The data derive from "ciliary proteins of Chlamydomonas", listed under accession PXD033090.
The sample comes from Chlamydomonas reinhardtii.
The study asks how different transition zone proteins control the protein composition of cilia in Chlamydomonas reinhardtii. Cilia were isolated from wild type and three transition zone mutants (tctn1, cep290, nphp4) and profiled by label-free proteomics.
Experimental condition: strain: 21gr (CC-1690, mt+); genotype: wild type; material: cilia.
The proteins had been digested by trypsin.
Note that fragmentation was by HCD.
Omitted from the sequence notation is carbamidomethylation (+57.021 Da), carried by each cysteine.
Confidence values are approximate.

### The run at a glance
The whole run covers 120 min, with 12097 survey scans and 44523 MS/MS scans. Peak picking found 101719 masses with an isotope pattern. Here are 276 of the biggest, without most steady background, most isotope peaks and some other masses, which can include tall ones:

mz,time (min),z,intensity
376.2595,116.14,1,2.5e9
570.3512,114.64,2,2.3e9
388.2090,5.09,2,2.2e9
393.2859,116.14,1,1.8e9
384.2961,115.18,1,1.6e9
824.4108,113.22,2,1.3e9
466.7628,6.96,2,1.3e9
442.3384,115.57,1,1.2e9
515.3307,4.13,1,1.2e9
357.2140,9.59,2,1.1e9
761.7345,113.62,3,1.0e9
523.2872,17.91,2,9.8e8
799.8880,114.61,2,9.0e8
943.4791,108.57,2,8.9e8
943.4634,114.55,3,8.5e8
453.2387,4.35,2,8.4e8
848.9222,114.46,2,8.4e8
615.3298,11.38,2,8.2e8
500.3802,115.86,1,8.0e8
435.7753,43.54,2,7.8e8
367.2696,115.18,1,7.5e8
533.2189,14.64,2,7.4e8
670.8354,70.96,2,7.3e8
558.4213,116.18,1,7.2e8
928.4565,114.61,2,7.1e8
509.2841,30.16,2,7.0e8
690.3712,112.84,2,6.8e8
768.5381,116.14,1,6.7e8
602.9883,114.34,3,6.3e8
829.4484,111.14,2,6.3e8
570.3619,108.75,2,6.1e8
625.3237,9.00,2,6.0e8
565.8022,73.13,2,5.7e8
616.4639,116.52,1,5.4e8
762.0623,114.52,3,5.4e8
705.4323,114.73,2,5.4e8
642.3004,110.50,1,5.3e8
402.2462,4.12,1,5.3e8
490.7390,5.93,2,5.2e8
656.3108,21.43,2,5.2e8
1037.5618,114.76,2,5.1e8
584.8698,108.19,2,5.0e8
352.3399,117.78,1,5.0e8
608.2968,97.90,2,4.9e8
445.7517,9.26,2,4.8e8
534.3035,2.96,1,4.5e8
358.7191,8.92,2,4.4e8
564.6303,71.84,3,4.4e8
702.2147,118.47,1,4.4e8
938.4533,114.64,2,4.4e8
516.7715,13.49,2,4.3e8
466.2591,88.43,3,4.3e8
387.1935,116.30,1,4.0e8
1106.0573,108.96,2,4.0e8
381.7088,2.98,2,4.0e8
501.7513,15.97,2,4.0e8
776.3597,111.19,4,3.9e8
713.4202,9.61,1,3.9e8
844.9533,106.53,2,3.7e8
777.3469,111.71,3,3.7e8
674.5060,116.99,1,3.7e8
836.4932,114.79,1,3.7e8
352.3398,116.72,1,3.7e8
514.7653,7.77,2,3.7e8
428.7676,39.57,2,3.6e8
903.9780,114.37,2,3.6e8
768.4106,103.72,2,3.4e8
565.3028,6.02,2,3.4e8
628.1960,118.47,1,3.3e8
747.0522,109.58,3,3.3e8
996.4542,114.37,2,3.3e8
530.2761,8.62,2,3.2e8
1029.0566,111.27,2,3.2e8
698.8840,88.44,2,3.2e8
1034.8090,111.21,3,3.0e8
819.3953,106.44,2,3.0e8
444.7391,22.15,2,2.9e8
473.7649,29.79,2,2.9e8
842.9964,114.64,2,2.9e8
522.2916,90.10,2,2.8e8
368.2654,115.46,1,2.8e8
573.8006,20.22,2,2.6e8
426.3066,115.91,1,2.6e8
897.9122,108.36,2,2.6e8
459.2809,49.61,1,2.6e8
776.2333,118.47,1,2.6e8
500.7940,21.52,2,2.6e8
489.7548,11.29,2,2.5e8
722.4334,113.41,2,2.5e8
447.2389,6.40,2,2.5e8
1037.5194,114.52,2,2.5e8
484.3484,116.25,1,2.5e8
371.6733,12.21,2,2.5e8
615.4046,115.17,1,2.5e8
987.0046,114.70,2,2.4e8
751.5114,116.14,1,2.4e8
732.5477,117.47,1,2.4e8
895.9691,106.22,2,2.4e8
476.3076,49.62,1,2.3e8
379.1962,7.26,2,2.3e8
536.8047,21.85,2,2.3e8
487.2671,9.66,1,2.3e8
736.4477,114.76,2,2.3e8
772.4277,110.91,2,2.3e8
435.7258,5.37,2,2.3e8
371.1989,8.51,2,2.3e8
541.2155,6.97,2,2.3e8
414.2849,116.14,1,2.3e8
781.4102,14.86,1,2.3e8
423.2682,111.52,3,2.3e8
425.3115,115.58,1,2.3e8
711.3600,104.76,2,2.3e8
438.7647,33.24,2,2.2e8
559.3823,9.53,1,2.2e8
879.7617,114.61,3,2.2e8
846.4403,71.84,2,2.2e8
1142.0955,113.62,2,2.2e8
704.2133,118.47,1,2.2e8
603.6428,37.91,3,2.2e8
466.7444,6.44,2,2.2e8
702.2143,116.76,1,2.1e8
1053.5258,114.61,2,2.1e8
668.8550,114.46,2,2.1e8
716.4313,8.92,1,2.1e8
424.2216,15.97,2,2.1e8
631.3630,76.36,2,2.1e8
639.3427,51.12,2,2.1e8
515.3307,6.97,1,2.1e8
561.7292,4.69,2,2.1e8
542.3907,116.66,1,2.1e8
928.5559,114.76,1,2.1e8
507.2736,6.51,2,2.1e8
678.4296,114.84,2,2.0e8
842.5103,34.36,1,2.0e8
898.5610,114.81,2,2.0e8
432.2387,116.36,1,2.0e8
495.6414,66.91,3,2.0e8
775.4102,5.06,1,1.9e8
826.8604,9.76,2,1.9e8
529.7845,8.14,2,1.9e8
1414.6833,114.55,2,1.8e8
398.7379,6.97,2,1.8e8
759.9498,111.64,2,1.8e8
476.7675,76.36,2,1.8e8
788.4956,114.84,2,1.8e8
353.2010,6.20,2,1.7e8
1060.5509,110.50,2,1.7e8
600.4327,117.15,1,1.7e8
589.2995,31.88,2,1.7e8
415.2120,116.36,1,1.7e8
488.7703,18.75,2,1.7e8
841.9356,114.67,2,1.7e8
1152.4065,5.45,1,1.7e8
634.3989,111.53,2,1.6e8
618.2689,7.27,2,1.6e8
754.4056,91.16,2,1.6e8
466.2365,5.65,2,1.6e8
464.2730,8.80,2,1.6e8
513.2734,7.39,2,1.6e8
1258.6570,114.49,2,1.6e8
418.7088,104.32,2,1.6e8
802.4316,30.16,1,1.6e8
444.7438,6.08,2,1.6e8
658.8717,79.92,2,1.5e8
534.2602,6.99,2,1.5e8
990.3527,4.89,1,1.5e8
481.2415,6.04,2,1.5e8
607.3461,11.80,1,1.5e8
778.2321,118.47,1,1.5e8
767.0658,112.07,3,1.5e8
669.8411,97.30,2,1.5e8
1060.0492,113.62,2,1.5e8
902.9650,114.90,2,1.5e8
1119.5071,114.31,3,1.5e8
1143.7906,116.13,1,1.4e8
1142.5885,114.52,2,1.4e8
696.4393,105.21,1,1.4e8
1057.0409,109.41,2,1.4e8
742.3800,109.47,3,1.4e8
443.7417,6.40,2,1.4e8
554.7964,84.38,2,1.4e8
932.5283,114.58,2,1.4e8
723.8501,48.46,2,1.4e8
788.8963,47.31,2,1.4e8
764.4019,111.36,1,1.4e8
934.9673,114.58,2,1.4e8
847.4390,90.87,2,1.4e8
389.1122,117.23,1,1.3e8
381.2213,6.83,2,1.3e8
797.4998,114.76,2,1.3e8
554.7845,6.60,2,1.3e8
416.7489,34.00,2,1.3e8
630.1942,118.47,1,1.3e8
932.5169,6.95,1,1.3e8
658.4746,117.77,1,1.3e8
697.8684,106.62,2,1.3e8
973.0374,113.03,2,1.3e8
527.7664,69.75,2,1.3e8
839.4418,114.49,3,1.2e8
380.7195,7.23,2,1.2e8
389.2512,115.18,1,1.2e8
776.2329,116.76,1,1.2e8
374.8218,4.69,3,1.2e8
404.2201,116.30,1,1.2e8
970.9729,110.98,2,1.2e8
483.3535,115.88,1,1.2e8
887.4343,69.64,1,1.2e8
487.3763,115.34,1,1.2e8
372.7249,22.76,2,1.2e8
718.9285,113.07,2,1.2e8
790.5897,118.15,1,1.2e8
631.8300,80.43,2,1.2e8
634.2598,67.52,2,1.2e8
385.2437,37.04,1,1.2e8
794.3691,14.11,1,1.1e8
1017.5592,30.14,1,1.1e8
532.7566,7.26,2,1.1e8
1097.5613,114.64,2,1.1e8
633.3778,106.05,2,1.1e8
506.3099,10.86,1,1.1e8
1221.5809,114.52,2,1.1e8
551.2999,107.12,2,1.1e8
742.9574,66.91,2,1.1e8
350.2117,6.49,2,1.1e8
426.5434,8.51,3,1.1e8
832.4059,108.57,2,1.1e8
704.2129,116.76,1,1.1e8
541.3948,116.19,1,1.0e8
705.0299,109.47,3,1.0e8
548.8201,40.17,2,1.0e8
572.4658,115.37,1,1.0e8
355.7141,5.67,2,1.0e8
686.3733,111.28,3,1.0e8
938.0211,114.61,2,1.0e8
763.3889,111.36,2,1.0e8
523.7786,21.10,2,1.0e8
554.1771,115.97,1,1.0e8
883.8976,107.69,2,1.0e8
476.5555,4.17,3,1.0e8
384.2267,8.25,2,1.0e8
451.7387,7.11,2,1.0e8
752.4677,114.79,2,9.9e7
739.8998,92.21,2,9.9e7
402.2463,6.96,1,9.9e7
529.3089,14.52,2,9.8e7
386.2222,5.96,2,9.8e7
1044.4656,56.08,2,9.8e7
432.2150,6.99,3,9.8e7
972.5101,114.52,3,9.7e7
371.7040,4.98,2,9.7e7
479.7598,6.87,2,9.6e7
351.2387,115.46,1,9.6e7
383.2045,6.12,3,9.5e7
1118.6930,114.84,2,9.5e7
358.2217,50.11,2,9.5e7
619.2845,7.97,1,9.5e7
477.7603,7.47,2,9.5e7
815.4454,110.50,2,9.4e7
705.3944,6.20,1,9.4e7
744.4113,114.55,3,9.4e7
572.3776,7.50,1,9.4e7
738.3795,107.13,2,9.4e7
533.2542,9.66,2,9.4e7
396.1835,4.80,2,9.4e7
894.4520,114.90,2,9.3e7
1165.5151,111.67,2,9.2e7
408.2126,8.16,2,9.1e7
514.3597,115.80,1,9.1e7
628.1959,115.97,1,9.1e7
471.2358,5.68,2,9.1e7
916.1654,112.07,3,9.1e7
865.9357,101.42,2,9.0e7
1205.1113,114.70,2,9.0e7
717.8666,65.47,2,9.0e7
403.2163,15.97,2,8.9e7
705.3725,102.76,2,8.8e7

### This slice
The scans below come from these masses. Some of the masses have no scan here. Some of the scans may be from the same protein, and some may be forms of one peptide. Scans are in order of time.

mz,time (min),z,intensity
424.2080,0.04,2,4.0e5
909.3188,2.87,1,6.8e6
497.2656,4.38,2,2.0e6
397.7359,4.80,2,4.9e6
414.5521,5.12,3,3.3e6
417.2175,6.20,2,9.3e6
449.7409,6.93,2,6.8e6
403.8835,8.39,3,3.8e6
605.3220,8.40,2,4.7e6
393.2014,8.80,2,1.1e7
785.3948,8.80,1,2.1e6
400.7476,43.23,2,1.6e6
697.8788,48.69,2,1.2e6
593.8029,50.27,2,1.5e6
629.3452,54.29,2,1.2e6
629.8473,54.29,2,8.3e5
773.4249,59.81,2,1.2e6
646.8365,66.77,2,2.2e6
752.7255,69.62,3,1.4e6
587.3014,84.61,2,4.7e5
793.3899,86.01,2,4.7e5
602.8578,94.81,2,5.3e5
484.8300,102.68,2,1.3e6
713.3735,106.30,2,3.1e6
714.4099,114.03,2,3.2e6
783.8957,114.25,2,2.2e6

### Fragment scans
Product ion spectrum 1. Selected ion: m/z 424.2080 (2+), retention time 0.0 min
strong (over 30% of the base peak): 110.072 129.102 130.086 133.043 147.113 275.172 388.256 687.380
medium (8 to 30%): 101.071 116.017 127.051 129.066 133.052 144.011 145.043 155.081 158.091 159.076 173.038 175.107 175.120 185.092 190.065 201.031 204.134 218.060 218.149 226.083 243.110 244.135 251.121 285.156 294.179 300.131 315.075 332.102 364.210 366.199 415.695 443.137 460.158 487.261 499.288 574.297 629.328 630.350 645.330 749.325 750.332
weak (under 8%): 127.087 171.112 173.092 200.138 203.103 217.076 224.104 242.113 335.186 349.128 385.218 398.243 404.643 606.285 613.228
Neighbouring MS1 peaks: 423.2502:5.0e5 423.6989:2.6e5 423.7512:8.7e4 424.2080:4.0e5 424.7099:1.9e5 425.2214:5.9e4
Ions assigned: y(1)+ +K (147.113), y(2)+ +A (218.149), y(8)+ (630.350), y(9)+ +G (687.380), b(2)+ +CG (218.060), y(1)-H2O+ (129.102), y(1)-NH3+ (130.086), y(2)-H2O+ (200.138), a(1)+ (133.043), a(2)+ (190.065), p-NH3++ (415.695), int AAAA (285.156)
Putative IDs:
1. CGAAGAAAAK (50%)
2. none of these (50%)

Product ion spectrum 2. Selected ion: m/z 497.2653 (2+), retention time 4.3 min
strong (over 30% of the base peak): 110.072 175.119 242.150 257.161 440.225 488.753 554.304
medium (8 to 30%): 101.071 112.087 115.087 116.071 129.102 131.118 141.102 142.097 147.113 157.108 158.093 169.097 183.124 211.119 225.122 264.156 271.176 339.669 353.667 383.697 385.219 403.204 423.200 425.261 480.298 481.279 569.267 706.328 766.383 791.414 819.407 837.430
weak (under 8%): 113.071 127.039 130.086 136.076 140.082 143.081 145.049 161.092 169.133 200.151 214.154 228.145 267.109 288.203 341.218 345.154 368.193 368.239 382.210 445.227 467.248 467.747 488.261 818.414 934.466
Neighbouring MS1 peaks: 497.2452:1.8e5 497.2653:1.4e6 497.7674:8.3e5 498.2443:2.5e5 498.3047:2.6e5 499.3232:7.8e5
Ions assigned: y(1)+ +R (175.119), y(2)+ +L (288.203), y(3)+ +H (425.261), y(4)+ +E (554.304), y(6)+ +PD (766.383), y(6)++ (383.697), b(2)+ +RA (228.145), b(4)+ +PD (440.225), b(5)+ +E (569.267), b(6)+ +H (706.328), b(6)++ (353.667), b(7)+ +L (819.407), y(1)-H2O+ (157.108), y(1)-NH3+ (158.093), y(2)-NH3+ (271.176), b(2)-NH3+ (211.119), b(4)-NH3+ (423.200), b(6)-NH3++ (345.154), a(2)+ (200.151), a(7)+ (791.414), p-H2O++ (488.261), p-NH3++ (488.753), int AP-CO (141.102), int AP (169.097), int EH (267.109), imm H (110.072), imm R-NH3 (112.087)
Putative IDs:
1. RAPDEHLR (99%)

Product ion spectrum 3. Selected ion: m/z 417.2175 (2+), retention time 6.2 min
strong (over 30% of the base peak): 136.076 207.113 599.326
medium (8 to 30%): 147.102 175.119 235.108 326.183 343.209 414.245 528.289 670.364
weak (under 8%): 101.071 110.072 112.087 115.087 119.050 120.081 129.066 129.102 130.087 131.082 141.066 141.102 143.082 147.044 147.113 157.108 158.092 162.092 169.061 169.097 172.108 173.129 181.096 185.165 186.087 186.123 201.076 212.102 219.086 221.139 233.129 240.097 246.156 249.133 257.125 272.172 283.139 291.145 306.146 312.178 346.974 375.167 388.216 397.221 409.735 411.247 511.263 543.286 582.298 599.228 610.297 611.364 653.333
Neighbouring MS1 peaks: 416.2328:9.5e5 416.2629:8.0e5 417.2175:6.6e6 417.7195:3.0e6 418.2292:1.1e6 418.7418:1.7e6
Ions assigned: y(1)+ +R (175.119), y(2)+ +A (246.156), y(3)+ +P (343.209), y(4)+ +A (414.245), y(5)+ +N (528.289), y(6)+ +A (599.326), y(7)+ +A (670.364), b(2)+ +YA (235.108), b(3)+ +A (306.146), y(1)-H2O+ (157.108), y(1)-NH3+ (158.092), y(3)-NH3+ (326.183), y(4)-NH3+ (397.221), y(5)-NH3+ (511.263), y(6)-NH3+ (582.298), y(7)-NH3+ (653.333), a(2)+ (207.113), int AA-CO (115.087), int AP-CO (141.102), int AA (143.082), int AP (169.097), int AN (186.087), int AAN (257.125), int NAP (283.139), imm R-NH3 (112.087), imm Y (136.076)
Putative IDs:
1. YAANAPAR (99%)

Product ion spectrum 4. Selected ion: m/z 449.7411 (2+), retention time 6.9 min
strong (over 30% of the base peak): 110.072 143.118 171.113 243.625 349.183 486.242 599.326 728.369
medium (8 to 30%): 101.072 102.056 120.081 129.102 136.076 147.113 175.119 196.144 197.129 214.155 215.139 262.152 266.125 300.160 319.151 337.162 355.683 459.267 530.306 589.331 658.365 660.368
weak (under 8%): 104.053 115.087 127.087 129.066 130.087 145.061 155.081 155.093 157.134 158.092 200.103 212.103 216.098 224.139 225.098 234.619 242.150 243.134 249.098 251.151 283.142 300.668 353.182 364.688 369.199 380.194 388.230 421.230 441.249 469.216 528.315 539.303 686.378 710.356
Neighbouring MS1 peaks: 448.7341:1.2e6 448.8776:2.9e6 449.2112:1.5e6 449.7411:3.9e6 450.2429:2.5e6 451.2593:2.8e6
Ions assigned: y(1)+ +R (175.119), y(2)+ +S (262.152), y(3)+ +S (349.183), y(4)+ +H (486.242), y(4)++ (243.625), y(5)+ +L (599.326), y(6)+ +E (728.369), y(6)++ (364.688), y(7)++ +L (421.230), b(2)+ +GL (171.113), y(1)-NH3+ (158.092), y(4)-NH3+ (469.216), y(4)-H2O++ (234.619), y(6)-H2O+ (710.356), y(6)-H2O++ (355.683), a(2)+ (143.118), int LE-CO (215.139), int HS (225.098), int LE (243.134), int LH (251.151), int ELH (380.194), imm E (102.056), imm H (110.072)
Putative IDs:
1. GLELHSSR (99%)

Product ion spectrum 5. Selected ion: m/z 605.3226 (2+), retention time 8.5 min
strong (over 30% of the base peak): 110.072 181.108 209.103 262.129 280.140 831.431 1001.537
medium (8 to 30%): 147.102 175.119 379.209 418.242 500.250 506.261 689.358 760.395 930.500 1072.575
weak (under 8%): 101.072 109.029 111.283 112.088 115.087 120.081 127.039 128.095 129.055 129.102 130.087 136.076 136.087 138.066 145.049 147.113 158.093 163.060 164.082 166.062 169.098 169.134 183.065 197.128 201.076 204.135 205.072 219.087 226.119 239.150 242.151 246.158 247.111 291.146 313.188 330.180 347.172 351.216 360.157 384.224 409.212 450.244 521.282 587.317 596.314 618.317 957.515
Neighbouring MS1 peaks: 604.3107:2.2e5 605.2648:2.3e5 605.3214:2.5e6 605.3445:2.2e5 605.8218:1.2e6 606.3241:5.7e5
Ions assigned: y(1)+ +R (175.119), y(2)+ +A (246.158), y(4)+ +AT (418.242), y(6)+ +AE (618.317), y(7)+ +A (689.358), y(8)+ +A (760.395), y(9)+ +A (831.431), y(10)+ +V (930.500), y(11)+ +A (1001.537), y(12)+ +A (1072.575), b(2)+ +HA (209.103), b(3)+ +A (280.140), b(4)+ +V (379.209), b(5)+ +A (450.244), b(6)+ +A (521.282), y(1)-NH3+ (158.093), y(3)-NH3+ (330.180), b(3)-H2O+ (262.129), a(2)+ (181.108), a(4)+ (351.216), p-H2O++ (596.314), int AAV (242.151), int AAVA (313.188), imm H (110.072), imm R-NH3 (112.088)
Putative IDs:
1. HAAVAAAAEATAR (99%)

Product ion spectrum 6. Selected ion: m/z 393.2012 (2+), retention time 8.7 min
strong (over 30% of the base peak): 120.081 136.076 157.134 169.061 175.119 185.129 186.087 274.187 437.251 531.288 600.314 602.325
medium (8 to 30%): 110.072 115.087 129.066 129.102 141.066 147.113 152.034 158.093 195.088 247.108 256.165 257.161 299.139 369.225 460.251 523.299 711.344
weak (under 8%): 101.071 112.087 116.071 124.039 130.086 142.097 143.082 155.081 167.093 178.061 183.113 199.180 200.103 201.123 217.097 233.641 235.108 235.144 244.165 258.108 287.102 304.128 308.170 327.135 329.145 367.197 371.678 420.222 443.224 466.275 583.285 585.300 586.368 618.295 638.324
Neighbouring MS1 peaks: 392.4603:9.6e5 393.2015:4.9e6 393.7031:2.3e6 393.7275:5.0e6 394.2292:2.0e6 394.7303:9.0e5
Ions assigned: y(1)+ +R (175.119), y(3)+ +PP (369.225), y(4)+ +P (466.275), y(4)++ (233.641), y(5)+ +G (523.299), y(6)+ +D (638.324), y(1)-NH3+ (158.093), a(2)+ (235.108), imm R-NH3 (112.087), imm F (120.081)
Putative IDs:
1. FDGPPPR (85%)
2. none of these (15%)

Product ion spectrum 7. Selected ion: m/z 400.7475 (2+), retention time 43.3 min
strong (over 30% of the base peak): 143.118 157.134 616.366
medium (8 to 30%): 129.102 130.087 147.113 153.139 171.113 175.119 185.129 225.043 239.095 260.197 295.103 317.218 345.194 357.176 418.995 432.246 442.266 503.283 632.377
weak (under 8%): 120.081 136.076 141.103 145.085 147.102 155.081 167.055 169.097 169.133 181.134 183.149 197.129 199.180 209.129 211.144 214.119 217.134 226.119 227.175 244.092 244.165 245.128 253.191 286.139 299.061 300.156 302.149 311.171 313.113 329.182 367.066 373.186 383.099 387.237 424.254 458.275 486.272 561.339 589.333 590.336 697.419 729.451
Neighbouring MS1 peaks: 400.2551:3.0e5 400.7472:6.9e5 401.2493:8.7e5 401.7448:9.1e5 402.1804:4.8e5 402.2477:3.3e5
Ions assigned: y(1)+ +K (147.113), y(2)+ +L (260.197), y(3)+ +G (317.218), y(4)+ +D (432.246), y(5)+ +A (503.283), y(6)+ +L (616.366), y(7)+ +L (729.451), b(2)+ +AL (185.129), y(1)-H2O+ (129.102), y(1)-NH3+ (130.087), a(2)+ (157.134), int ADG (244.092), int DGL (286.139), int LAD (300.156), int LADG (357.176)
Putative IDs:
1. ALLADGLK (99%)

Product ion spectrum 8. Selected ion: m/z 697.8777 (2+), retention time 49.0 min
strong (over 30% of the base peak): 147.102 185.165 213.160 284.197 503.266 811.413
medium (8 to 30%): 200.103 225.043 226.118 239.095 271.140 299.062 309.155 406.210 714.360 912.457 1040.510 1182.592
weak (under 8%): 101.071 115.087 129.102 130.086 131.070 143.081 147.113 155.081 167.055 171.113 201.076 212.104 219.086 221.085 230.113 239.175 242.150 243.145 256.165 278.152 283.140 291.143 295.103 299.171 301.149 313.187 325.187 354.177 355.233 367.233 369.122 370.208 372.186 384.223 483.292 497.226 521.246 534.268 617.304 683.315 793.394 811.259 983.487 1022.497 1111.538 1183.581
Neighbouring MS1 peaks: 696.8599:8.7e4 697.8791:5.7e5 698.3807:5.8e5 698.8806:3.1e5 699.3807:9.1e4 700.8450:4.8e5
Ions assigned: y(1)+ +K (147.113), y(2)+ +M (278.152), y(3)+ +Q (406.210), y(4)+ +P (503.266), y(5)+ +N (617.304), y(6)+ +P (714.360), y(7)+ +P (811.413), y(8)+ +T (912.457), y(9)+ +A (983.487), y(10)+ +G (1040.510), y(12)+ +AA (1182.592), b(2)+ +LV (213.160), b(3)+ +A (284.197), b(4)+ +A (355.233), b(6)+ +GA (483.292), y(1)-H2O+ (129.102), y(1)-NH3+ (130.086), y(10)-H2O+ (1022.497), a(2)+ (185.165), int AA-CO (115.087), int AA (143.081), int VA (171.113), int AAG (200.103), int PN (212.104), int PQ (226.118), int GAT (230.113), int VAA (242.150), int AAGA (271.140), int VAAG (299.171), int AGAT (301.149), int PPN (309.155), int PPNPQ (534.268), imm Q (101.071)
Putative IDs:
1. LVAAGATPPNPQMK (99%)

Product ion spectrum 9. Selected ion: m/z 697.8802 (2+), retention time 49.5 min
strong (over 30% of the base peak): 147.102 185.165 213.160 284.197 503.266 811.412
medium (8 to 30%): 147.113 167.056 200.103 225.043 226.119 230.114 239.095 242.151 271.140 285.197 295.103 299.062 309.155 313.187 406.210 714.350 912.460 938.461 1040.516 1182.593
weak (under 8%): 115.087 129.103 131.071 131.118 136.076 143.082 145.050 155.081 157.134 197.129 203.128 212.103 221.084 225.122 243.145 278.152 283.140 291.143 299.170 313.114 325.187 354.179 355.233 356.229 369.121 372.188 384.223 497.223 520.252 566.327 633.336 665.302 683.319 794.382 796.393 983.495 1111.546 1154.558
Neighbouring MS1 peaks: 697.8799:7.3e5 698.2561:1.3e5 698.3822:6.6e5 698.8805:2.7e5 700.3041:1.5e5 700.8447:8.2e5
Same precursor as scan 8. Shared peaks include that scan's y(2)+, y(3)+, y(4)+, y(7)+, y(8)+, y(9)+, y(10)+ and y(12)+.
Ions assigned: y(1)+ +K (147.113), y(2)+ +M (278.152), y(3)+ +Q (406.210), y(4)+ +P (503.266), y(7)+ +PPN (811.412), y(8)+ +T (912.460), y(9)+ +A (983.495), y(10)+ +G (1040.516), y(11)+ +A (1111.546), y(12)+ +A (1182.593), b(2)+ +LV (213.160), b(3)+ +A (284.197), b(4)+ +A (355.233), y(1)-H2O+ (129.103), y(7)-NH3+ (794.382), b(7)-H2O+ (566.327), a(2)+ (185.165), int AA-CO (115.087), int AA (143.082), int AAG (200.103), int PN (212.103), int PQ (226.119), int GAT (230.114), int VAA (242.151), int AAGA (271.140), int VAAG (299.170), int PPN (309.155), int PPNPQM (665.302)
Putative IDs:
1. LVAAGATPPNPQMK (99%)

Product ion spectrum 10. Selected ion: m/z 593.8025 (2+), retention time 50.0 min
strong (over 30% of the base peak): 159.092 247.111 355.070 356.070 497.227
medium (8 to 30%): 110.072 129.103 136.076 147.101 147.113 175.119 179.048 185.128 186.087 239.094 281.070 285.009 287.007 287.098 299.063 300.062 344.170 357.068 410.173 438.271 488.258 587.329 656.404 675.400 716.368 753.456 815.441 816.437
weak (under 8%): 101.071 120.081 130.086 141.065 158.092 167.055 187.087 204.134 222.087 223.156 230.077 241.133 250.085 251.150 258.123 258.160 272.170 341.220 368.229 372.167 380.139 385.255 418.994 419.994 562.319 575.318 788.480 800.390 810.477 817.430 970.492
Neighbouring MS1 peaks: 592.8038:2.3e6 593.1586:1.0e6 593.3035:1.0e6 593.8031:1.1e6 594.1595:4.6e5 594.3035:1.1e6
Ions assigned: y(1)+ +R (175.119), y(5)+ (488.258), y(6)+ +V (587.329), y(7)+ +E (716.368), y(8)+ +V (815.441), b(3)+ +GGA (186.087), b(4)+ +W (372.167), a(3)+ (158.092), a(4)+ (344.170), imm W (159.092)
Putative IDs:
1. GGAWVEVGNAAR (99%)

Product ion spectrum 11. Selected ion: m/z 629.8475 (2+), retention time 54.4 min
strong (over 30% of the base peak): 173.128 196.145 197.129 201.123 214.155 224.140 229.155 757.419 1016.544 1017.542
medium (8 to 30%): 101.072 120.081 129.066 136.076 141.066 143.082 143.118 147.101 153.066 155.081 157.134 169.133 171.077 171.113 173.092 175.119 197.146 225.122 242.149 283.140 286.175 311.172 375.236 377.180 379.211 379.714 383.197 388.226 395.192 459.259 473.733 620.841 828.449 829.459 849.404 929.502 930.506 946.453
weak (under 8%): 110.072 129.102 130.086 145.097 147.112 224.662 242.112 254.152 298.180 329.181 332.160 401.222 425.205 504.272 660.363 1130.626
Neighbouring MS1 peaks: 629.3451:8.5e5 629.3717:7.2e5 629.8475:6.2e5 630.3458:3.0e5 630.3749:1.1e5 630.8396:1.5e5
Ions assigned: y(1)+ +R (175.119), y(3)+ +SL (375.236), y(4)+ +E (504.272), y(6)+ +GV (660.363), y(7)+ +P (757.419), y(7)++ (379.211), y(8)+ +A (828.449), y(9)+ +T (929.502), y(10)+ +S (1016.544), b(2)+ +QL (242.149), b(3)+ +S (329.181), b(2)-H2O+ (224.140), b(2)-NH3+ (225.122), b(3)-H2O+ (311.172), a(1)+ (101.072), a(2)+ (214.155), p-NH3++ (620.841), int PGV (254.152), y(7)++ isotope (379.714), y(8)+ isotope (829.459), y(9)+ isotope (930.506), y(10)+ isotope (1017.542)
Putative IDs:
1. QLSTAPGVESLR isolated at M+1 (99%)

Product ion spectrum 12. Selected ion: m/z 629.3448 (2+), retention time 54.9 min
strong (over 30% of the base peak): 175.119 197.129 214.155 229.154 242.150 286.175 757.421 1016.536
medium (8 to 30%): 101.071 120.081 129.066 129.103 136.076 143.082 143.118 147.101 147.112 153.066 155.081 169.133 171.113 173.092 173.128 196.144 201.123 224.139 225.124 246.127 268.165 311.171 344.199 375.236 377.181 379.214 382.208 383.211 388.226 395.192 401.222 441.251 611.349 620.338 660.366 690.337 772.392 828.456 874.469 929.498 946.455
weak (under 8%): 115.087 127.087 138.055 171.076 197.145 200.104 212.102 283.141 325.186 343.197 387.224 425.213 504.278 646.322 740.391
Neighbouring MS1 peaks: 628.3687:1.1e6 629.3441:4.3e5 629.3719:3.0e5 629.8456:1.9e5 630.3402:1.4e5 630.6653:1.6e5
Ions assigned: y(1)+ +R (175.119), y(3)+ +SL (375.236), y(4)+ +E (504.278), y(6)+ +GV (660.366), y(7)+ +P (757.421), y(7)++ (379.214), y(8)+ +A (828.456), y(9)+ +T (929.498), y(10)+ +S (1016.536), b(2)+ +QL (242.150), y(7)-NH3+ (740.391), b(2)-H2O+ (224.139), b(2)-NH3+ (225.124), b(3)-H2O+ (311.171), a(1)+ (101.071), a(2)+ (214.155), p-H2O++ (620.338), int APGV (325.186)
Putative IDs:
1. QLSTAPGVESLR (99%)

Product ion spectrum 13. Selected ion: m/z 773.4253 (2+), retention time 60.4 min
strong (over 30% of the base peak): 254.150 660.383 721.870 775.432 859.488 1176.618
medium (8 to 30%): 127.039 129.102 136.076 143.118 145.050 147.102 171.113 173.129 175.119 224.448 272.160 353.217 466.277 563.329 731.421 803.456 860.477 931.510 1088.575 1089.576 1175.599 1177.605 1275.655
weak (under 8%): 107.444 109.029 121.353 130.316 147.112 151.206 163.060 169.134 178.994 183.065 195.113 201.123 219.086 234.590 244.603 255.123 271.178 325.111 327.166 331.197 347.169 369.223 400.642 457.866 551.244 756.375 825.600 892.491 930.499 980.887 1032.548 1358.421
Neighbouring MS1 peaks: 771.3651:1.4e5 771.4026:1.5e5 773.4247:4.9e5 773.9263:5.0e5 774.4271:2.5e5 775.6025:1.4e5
Ions assigned: y(1)+ +R (175.119), y(3)+ +PP (369.223), y(4)+ +P (466.277), y(5)+ +P (563.329), y(6)+ +P (660.383), y(7)+ +A (731.421), y(9)+ +GA (859.488), y(10)+ +A (930.499), y(12)+ +GT (1088.575), y(13)+ +S (1175.599), b(2)+ +GI (171.113), b(3)+ +T (272.160), b(14)+ (1177.605), b(3)-H2O+ (254.150), b(4)-H2O+ (353.217), a(2)+ (143.118), int TV-CO (173.129), int PP (195.113), int TV (201.123), y(12)+ isotope (1089.576)
Putative IDs:
1. GITVSGTAGAAPPPPPR (99%)

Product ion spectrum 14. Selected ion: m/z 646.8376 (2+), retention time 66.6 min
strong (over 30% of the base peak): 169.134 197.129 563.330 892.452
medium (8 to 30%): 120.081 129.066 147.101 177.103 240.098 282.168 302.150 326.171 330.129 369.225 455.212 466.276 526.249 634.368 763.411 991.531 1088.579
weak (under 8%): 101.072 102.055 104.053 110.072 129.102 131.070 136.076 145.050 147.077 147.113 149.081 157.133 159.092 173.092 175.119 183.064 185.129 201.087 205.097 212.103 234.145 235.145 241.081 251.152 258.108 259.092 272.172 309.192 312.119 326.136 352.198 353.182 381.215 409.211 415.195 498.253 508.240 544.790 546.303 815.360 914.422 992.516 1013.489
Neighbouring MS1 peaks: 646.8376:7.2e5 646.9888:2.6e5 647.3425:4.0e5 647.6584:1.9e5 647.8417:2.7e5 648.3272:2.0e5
Ions assigned: y(1)+ +R (175.119), y(2)+ +P (272.172), y(3)+ +P (369.225), y(4)+ +P (466.276), y(5)+ +P (563.330), y(6)+ +A (634.368), y(7)+ +E (763.411), y(8)+ +E (892.452), y(10)+ +PV (1088.579), y(10)++ (544.790), b(2)+ +GF (205.097), b(3)+ +P (302.150), y(3)-NH3+ (352.198), y(5)-NH3+ (546.303), a(2)+ (177.103), int PV-CO (169.134), int EA-CO (173.092), int PV (197.129), int EA (201.087), int EE-H2O (241.081), int EE (259.092), int EEA-H2O (312.119), int PVE (326.171), int EEA (330.129), int PVEE (455.212), int PVEEA (526.249), imm E (102.055), imm F (120.081)
Putative IDs:
1. GFPVEEAPPPPR (99%)

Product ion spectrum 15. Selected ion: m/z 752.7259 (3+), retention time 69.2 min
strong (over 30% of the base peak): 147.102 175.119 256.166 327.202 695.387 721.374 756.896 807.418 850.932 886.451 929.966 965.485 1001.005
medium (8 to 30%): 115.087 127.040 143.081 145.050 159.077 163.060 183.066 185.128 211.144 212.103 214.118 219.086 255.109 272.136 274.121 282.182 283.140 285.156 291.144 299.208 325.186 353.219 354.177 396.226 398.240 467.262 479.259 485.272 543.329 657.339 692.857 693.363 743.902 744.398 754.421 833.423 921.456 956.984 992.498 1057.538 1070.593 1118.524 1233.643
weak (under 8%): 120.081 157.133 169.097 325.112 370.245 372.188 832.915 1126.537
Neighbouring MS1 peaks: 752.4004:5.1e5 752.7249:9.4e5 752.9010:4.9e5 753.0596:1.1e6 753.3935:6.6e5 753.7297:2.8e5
Ions assigned: y(1)+ +R (175.119), y(5)+ (543.329), y(8)++ +EER (479.259), y(12)++ (657.339), y(13)++ +A (692.857), y(14)++ +G (721.374), y(15)++ +A (756.896), y(16)++ +T (807.418), y(17)++ +S (850.932), y(18)++ +A (886.451), y(19)++ +S (929.966), y(20)++ +A (965.485), y(21)++ +A (1001.005), y(22)++ +L (1057.538), b(2)+ +AA (143.081), b(3)+ +L (256.166), b(4)+ +A (327.202), b(5)+ +A (398.240), b(6)+ +S (485.272), y(19)-NH3++ (921.456), y(21)-NH3++ (992.498), b(6)-H2O+ (467.262), a(2)+ (115.087), a(4)+ (299.208), a(5)+ (370.245), int AL-CO (157.133), int AS (159.077), int AL (185.128), y(13)++ isotope (693.363)
Putative IDs:
1. AALAASASTAGAGLGEEERPVTAR (99%)

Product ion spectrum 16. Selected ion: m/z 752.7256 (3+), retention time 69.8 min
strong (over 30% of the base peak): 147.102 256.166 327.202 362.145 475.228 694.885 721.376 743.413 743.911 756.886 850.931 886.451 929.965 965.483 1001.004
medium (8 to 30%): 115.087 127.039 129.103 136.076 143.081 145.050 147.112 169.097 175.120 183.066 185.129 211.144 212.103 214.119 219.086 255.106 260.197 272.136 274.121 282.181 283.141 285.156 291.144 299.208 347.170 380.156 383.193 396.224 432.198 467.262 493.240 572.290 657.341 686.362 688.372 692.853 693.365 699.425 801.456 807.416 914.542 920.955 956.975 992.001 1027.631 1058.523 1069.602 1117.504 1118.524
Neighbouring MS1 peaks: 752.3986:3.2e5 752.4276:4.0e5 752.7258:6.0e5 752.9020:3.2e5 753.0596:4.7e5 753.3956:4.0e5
Same precursor as scan 15. Shared peaks include that scan's y(14)++, y(15)++, y(16)++, y(17)++, y(18)++, y(19)++, y(20)++ and y(21)++.
Ions assigned: y(1)+ +R (175.120), y(6)+ (699.425), y(10)++ (572.290), y(12)++ +GL (657.341), y(13)++ +A (692.853), y(14)++ +G (721.376), y(15)++ +A (756.886), y(16)++ +T (807.416), y(17)++ +S (850.931), y(18)++ +A (886.451), y(19)++ +S (929.965), y(20)++ +A (965.483), y(21)++ +A (1001.004), b(2)+ +AA (143.081), b(3)+ +L (256.166), b(4)+ +A (327.202), y(19)-H2O++ (920.955), y(20)-NH3++ (956.975), y(21)-H2O++ (992.001), b(6)-H2O+ (467.262), a(2)+ (115.087), a(4)+ (299.208), int AL (185.129)
Putative IDs:
1. AALAASASTAGAGLGEEERPVTAR (99%)

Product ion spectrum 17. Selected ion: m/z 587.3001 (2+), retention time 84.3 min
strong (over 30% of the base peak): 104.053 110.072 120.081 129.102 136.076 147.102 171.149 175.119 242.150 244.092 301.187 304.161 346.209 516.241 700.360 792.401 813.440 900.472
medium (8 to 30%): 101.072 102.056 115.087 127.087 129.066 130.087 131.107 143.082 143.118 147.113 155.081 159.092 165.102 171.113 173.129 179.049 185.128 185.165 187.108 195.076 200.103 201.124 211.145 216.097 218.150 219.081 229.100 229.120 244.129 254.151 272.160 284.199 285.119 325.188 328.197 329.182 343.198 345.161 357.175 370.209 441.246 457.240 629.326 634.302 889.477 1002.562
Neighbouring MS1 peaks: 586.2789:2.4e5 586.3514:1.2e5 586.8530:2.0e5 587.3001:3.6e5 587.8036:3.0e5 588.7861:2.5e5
Ions assigned: y(1)+ +R (175.119), y(2)+ +E (304.161), y(4)+ +PD (516.241), y(5)+ +L (629.326), y(6)+ +A (700.360), y(7)+ +L (813.440), y(8)+ +S (900.472), b(2)+ +AA (143.082), a(2)+ (115.087), int SLA-H2O (254.151), int SLA (272.160), imm E (102.056), imm M (104.053)
Putative IDs:
1. AAMSLALPDER (99%)

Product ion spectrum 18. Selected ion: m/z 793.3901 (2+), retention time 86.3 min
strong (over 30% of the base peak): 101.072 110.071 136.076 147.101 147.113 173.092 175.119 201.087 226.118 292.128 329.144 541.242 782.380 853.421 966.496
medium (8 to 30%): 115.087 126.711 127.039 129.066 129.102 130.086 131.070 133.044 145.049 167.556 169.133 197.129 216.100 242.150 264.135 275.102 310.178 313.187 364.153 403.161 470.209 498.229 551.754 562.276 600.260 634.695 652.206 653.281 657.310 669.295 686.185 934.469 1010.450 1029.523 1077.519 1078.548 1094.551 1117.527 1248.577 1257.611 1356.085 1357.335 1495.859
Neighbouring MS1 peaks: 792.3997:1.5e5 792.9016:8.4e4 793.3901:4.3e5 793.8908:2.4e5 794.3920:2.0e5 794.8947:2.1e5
Ions assigned: y(1)+ +K (147.113), y(2)+ +Y (310.178), y(3)+ +C (470.209), y(4)+ +A (541.242), y(5)+ +Q (669.295), y(6)+ +L (782.380), y(7)+ +A (853.421), y(8)+ +L (966.496), y(9)+ +Q (1094.551), y(10)+ +Y (1257.611), b(2)+ +AE (201.087), b(3)+ +Q (329.144), y(1)-H2O+ (129.102), y(1)-NH3+ (130.086), y(9)-NH3+ (1077.519), a(2)+ (173.092), int QLA (313.187), imm Q (101.072), imm C(cam) (133.044), imm Y (136.076)
Putative IDs:
1. AEQYQLALQACYK (99%)

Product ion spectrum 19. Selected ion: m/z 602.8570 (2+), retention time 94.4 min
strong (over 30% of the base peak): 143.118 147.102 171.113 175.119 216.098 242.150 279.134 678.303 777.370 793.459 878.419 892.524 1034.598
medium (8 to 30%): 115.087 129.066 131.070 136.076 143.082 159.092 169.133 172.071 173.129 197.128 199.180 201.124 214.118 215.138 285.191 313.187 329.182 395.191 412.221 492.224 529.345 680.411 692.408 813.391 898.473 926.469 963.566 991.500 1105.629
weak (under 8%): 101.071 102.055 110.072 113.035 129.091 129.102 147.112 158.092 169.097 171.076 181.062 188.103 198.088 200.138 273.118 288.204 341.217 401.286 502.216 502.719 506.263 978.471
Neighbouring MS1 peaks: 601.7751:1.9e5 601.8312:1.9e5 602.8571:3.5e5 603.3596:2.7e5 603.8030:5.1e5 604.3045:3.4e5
Ions assigned: y(1)+ +R (175.119), y(2)+ +L (288.204), y(3)+ +L (401.286), y(4)+ +Q (529.345), y(5)+ +Y (692.408), y(6)+ +T (793.459), y(7)+ +V (892.524), y(8)+ +A (963.566), y(9)+ +A (1034.598), y(10)+ +A (1105.629), b(2)+ +VA (171.113), b(3)+ +A (242.150), b(4)+ +A (313.187), y(1)-NH3+ (158.092), a(2)+ (143.118), a(4)+ (285.191), int AA-CO (115.087), int AA (143.082), int VT-CO (173.129), int VT (201.124), int AAA (214.118), int TYQL (506.263), imm Q (101.071), imm Y (136.076)
Putative IDs:
1. VAAAVTYQLLR (99%)

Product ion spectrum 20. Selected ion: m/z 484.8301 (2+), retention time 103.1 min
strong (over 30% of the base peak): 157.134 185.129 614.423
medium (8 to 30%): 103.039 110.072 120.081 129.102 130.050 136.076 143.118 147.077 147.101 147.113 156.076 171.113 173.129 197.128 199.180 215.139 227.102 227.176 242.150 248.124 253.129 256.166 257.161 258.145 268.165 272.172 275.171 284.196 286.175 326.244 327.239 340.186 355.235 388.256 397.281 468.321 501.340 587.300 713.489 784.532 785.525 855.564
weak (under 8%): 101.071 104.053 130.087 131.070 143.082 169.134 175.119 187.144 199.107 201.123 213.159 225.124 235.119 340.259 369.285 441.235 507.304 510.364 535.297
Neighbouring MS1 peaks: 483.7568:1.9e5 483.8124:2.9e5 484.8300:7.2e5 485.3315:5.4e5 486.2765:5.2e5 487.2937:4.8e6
Ions assigned: y(1)+ +K (147.113), y(2)+ +Q (275.171), y(3)+ +L (388.256), y(4)+ +L (501.340), y(5)+ +L (614.423), y(6)+ +V (713.489), y(7)+ +A (784.532), y(8)+ +A (855.564), b(2)+ +LA (185.129), b(3)+ +A (256.166), b(4)+ +V (355.235), b(5)+ +L (468.321), y(1)-H2O+ (129.102), y(1)-NH3+ (130.087), y(2)-H2O+ (257.161), y(2)-NH3+ (258.145), a(2)+ (157.134), a(4)+ (327.239), int AA (143.082), int AV-CO (143.118), int AV (171.113), int LL-CO (199.180), int VL (213.159), int LL (227.176), int LQ (242.150), int AVL (284.196), int VLL (326.244), int LLL (340.259), int AVLL (397.281), imm Q (101.071)
Putative IDs:
1. LAAVLLLQK (99%)

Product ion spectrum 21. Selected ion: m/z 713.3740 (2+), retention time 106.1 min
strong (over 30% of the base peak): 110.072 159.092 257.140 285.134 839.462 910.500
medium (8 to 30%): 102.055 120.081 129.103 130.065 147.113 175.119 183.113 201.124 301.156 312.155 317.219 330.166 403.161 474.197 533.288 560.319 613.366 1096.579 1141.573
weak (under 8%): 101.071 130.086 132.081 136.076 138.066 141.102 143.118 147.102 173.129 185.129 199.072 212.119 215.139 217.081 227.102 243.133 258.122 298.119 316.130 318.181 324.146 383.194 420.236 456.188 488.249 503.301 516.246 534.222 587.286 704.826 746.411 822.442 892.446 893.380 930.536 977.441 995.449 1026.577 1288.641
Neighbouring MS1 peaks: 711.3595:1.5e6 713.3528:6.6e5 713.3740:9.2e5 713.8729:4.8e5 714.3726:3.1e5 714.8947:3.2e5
Ions assigned: y(1)+ +R (175.119), y(5)+ (613.366), y(7)+ +PE (839.462), y(7)++ (420.236), y(8)+ +A (910.500), y(9)+ +W (1096.579), b(2)+ +LS (201.124), b(3)+ +E (330.166), b(4)+ +W (516.246), b(5)+ +A (587.286), y(7)-NH3+ (822.442), b(2)-H2O+ (183.113), b(3)-H2O+ (312.155), a(2)+ (173.129), a(4)+ (488.249), int SE-H2O (199.072), int SE (217.081), int PE (227.102), int WA (258.122), int EW-H2O (298.119), int EW (316.130), int SEW (403.161), int SEWA (474.197), imm E (102.055), imm W (159.092)
Putative IDs:
1. LSEWAPEPLVER (99%)
Likely co-fragmented peptide: HFTSMYVGWGIK/2 at m/z 713.35, with y(1)+ (147.113), b(2)+ (285.134), y(3)+ (317.219), y(4)+ (503.301), y(5)+ (560.319), y(10)+ (1141.573), y(11)+ (1288.641)

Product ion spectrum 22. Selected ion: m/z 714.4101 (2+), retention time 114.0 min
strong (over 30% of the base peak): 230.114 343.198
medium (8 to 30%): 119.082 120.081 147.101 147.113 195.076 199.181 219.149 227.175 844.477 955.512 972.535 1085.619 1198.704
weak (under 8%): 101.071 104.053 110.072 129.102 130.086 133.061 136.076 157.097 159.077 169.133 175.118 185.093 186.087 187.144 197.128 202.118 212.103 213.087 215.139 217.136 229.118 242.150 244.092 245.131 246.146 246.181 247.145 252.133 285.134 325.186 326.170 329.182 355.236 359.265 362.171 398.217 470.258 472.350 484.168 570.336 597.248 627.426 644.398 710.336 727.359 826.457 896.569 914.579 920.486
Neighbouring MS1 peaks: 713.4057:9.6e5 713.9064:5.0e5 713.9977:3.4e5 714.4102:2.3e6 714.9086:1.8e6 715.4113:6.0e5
Ions assigned: y(1)+ +K (147.113), y(2)+ +V (246.181), y(3)+ +L (359.265), y(4)+ +L (472.350), y(6)+ +GD (644.398), y(8)+ +EA (844.477), y(9)+ +Q (972.535), y(10)+ +L (1085.619), y(11)+ +L (1198.704), b(2)+ +TQ (230.114), b(3)+ +L (343.198), y(1)-H2O+ (129.102), y(1)-NH3+ (130.086), y(9)-NH3+ (955.512), b(2)-H2O+ (212.103), b(2)-NH3+ (213.087), b(3)-H2O+ (325.186), b(3)-NH3+ (326.170), a(2)+ (202.118), int LL-CO (199.181), int LL (227.175), int DL (229.118), int QL (242.150), int AGD (244.092), int QLL (355.236), imm Q (101.071)
Putative IDs:
1. TQLLQEAGDLLVK (99%)

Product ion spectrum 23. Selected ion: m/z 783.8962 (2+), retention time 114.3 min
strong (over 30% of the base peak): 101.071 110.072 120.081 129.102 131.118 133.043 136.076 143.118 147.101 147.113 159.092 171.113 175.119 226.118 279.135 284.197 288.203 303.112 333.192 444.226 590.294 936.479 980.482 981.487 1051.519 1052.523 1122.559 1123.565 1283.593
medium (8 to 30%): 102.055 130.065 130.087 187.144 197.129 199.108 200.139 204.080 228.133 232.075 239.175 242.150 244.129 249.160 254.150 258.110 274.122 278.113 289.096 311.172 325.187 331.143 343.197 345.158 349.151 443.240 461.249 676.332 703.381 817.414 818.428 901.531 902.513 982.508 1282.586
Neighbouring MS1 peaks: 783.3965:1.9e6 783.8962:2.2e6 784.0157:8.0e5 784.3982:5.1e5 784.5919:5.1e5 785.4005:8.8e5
Ions assigned: y(1)+ +K (147.113), y(2)+ +W (333.192), y(3)+ +Q (461.249), y(4)+ +E (590.294), y(5)+ +L (703.381), y(6)+ +N (817.414), y(7)+ +Y (980.482), y(8)+ +A (1051.519), y(9)+ +A (1122.559), y(10)+ +C (1282.586), b(2)+ +GL (171.113), b(3)+ +L (284.197), b(4)+ +C (444.226), y(1)-H2O+ (129.102), y(1)-NH3+ (130.087), y(3)-H2O+ (443.240), a(2)+ (143.118), int CAA (303.112), int LCA (345.158), int AYN (349.151), imm Q (101.071), imm E (102.055), imm C(cam) (133.043), imm Y (136.076), imm W (159.092), y(7)+ isotope (981.487), y(8)+ isotope (1052.523), y(9)+ isotope (1123.565), y(10)+ isotope (1283.593)
Putative IDs:
1. GLLCAAYNLEQWK isolated at M+1 (99%)

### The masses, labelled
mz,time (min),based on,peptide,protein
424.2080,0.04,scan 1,CGAAGAAAAK (only a guess),"a variant or close relative of CFAP54, if the peptide is right"
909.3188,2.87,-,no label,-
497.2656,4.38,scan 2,RAPDEHLR,CFAP54
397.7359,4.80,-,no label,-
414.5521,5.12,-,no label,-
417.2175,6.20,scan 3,YAANAPAR,CFAP54
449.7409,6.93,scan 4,GLELHSSR,CFAP54
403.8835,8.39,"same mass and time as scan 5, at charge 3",HAAVAAAAEATAR,CFAP54
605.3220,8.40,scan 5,HAAVAAAAEATAR,CFAP54
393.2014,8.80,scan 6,FDGPPPR,CFAP54
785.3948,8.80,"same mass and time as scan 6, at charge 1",FDGPPPR,CFAP54
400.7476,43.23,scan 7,ALLADGLK,CFAP54
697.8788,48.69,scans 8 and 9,LVAAGATPPNPQMK,CFAP54
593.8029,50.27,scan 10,GGAWVEVGNAAR,CFAP54
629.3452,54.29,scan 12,QLSTAPGVESLR,CFAP54
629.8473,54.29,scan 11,QLSTAPGVESLR isolated at M+1,CFAP54
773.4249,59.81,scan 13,GITVSGTAGAAPPPPPR,CFAP54
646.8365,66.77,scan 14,GFPVEEAPPPPR,CFAP54
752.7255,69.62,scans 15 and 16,AALAASASTAGAGLGEEERPVTAR,CFAP54
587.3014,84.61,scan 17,AAMSLALPDER,CFAP54
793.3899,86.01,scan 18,AEQYQLALQACYK,CFAP54
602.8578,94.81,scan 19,VAAAVTYQLLR,CFAP54
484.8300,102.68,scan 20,LAAVLLLQK,CFAP54
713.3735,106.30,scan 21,LSEWAPEPLVER,CFAP54
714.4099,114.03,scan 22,TQLLQEAGDLLVK,CFAP54
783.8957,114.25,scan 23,GLLCAAYNLEQWK isolated at M+1,CFAP54

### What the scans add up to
- Scans 2, 3, 4, 5, 6, 7, 8, 9, 10, 11, 12, 13, 14, 15, 16, 17, 18, 19, 20, 21, 22 and 23: 19 peptides of Cilia- and flagella-associated protein 54 (CFAP54, A8J666). These scans cover residues 77-89, 93-100, 155-165, 241-248, 445-457, 514-525, 538-554, 731-738, 828-841, 875-887, 1089-1099, 1159-1170, 1317-1329, 1332-1340, 1384-1391, 1469-1480, 1570-1581, 1630-1636 and 1638-1661 of its 3081 residues. Scan 1 may belong here too.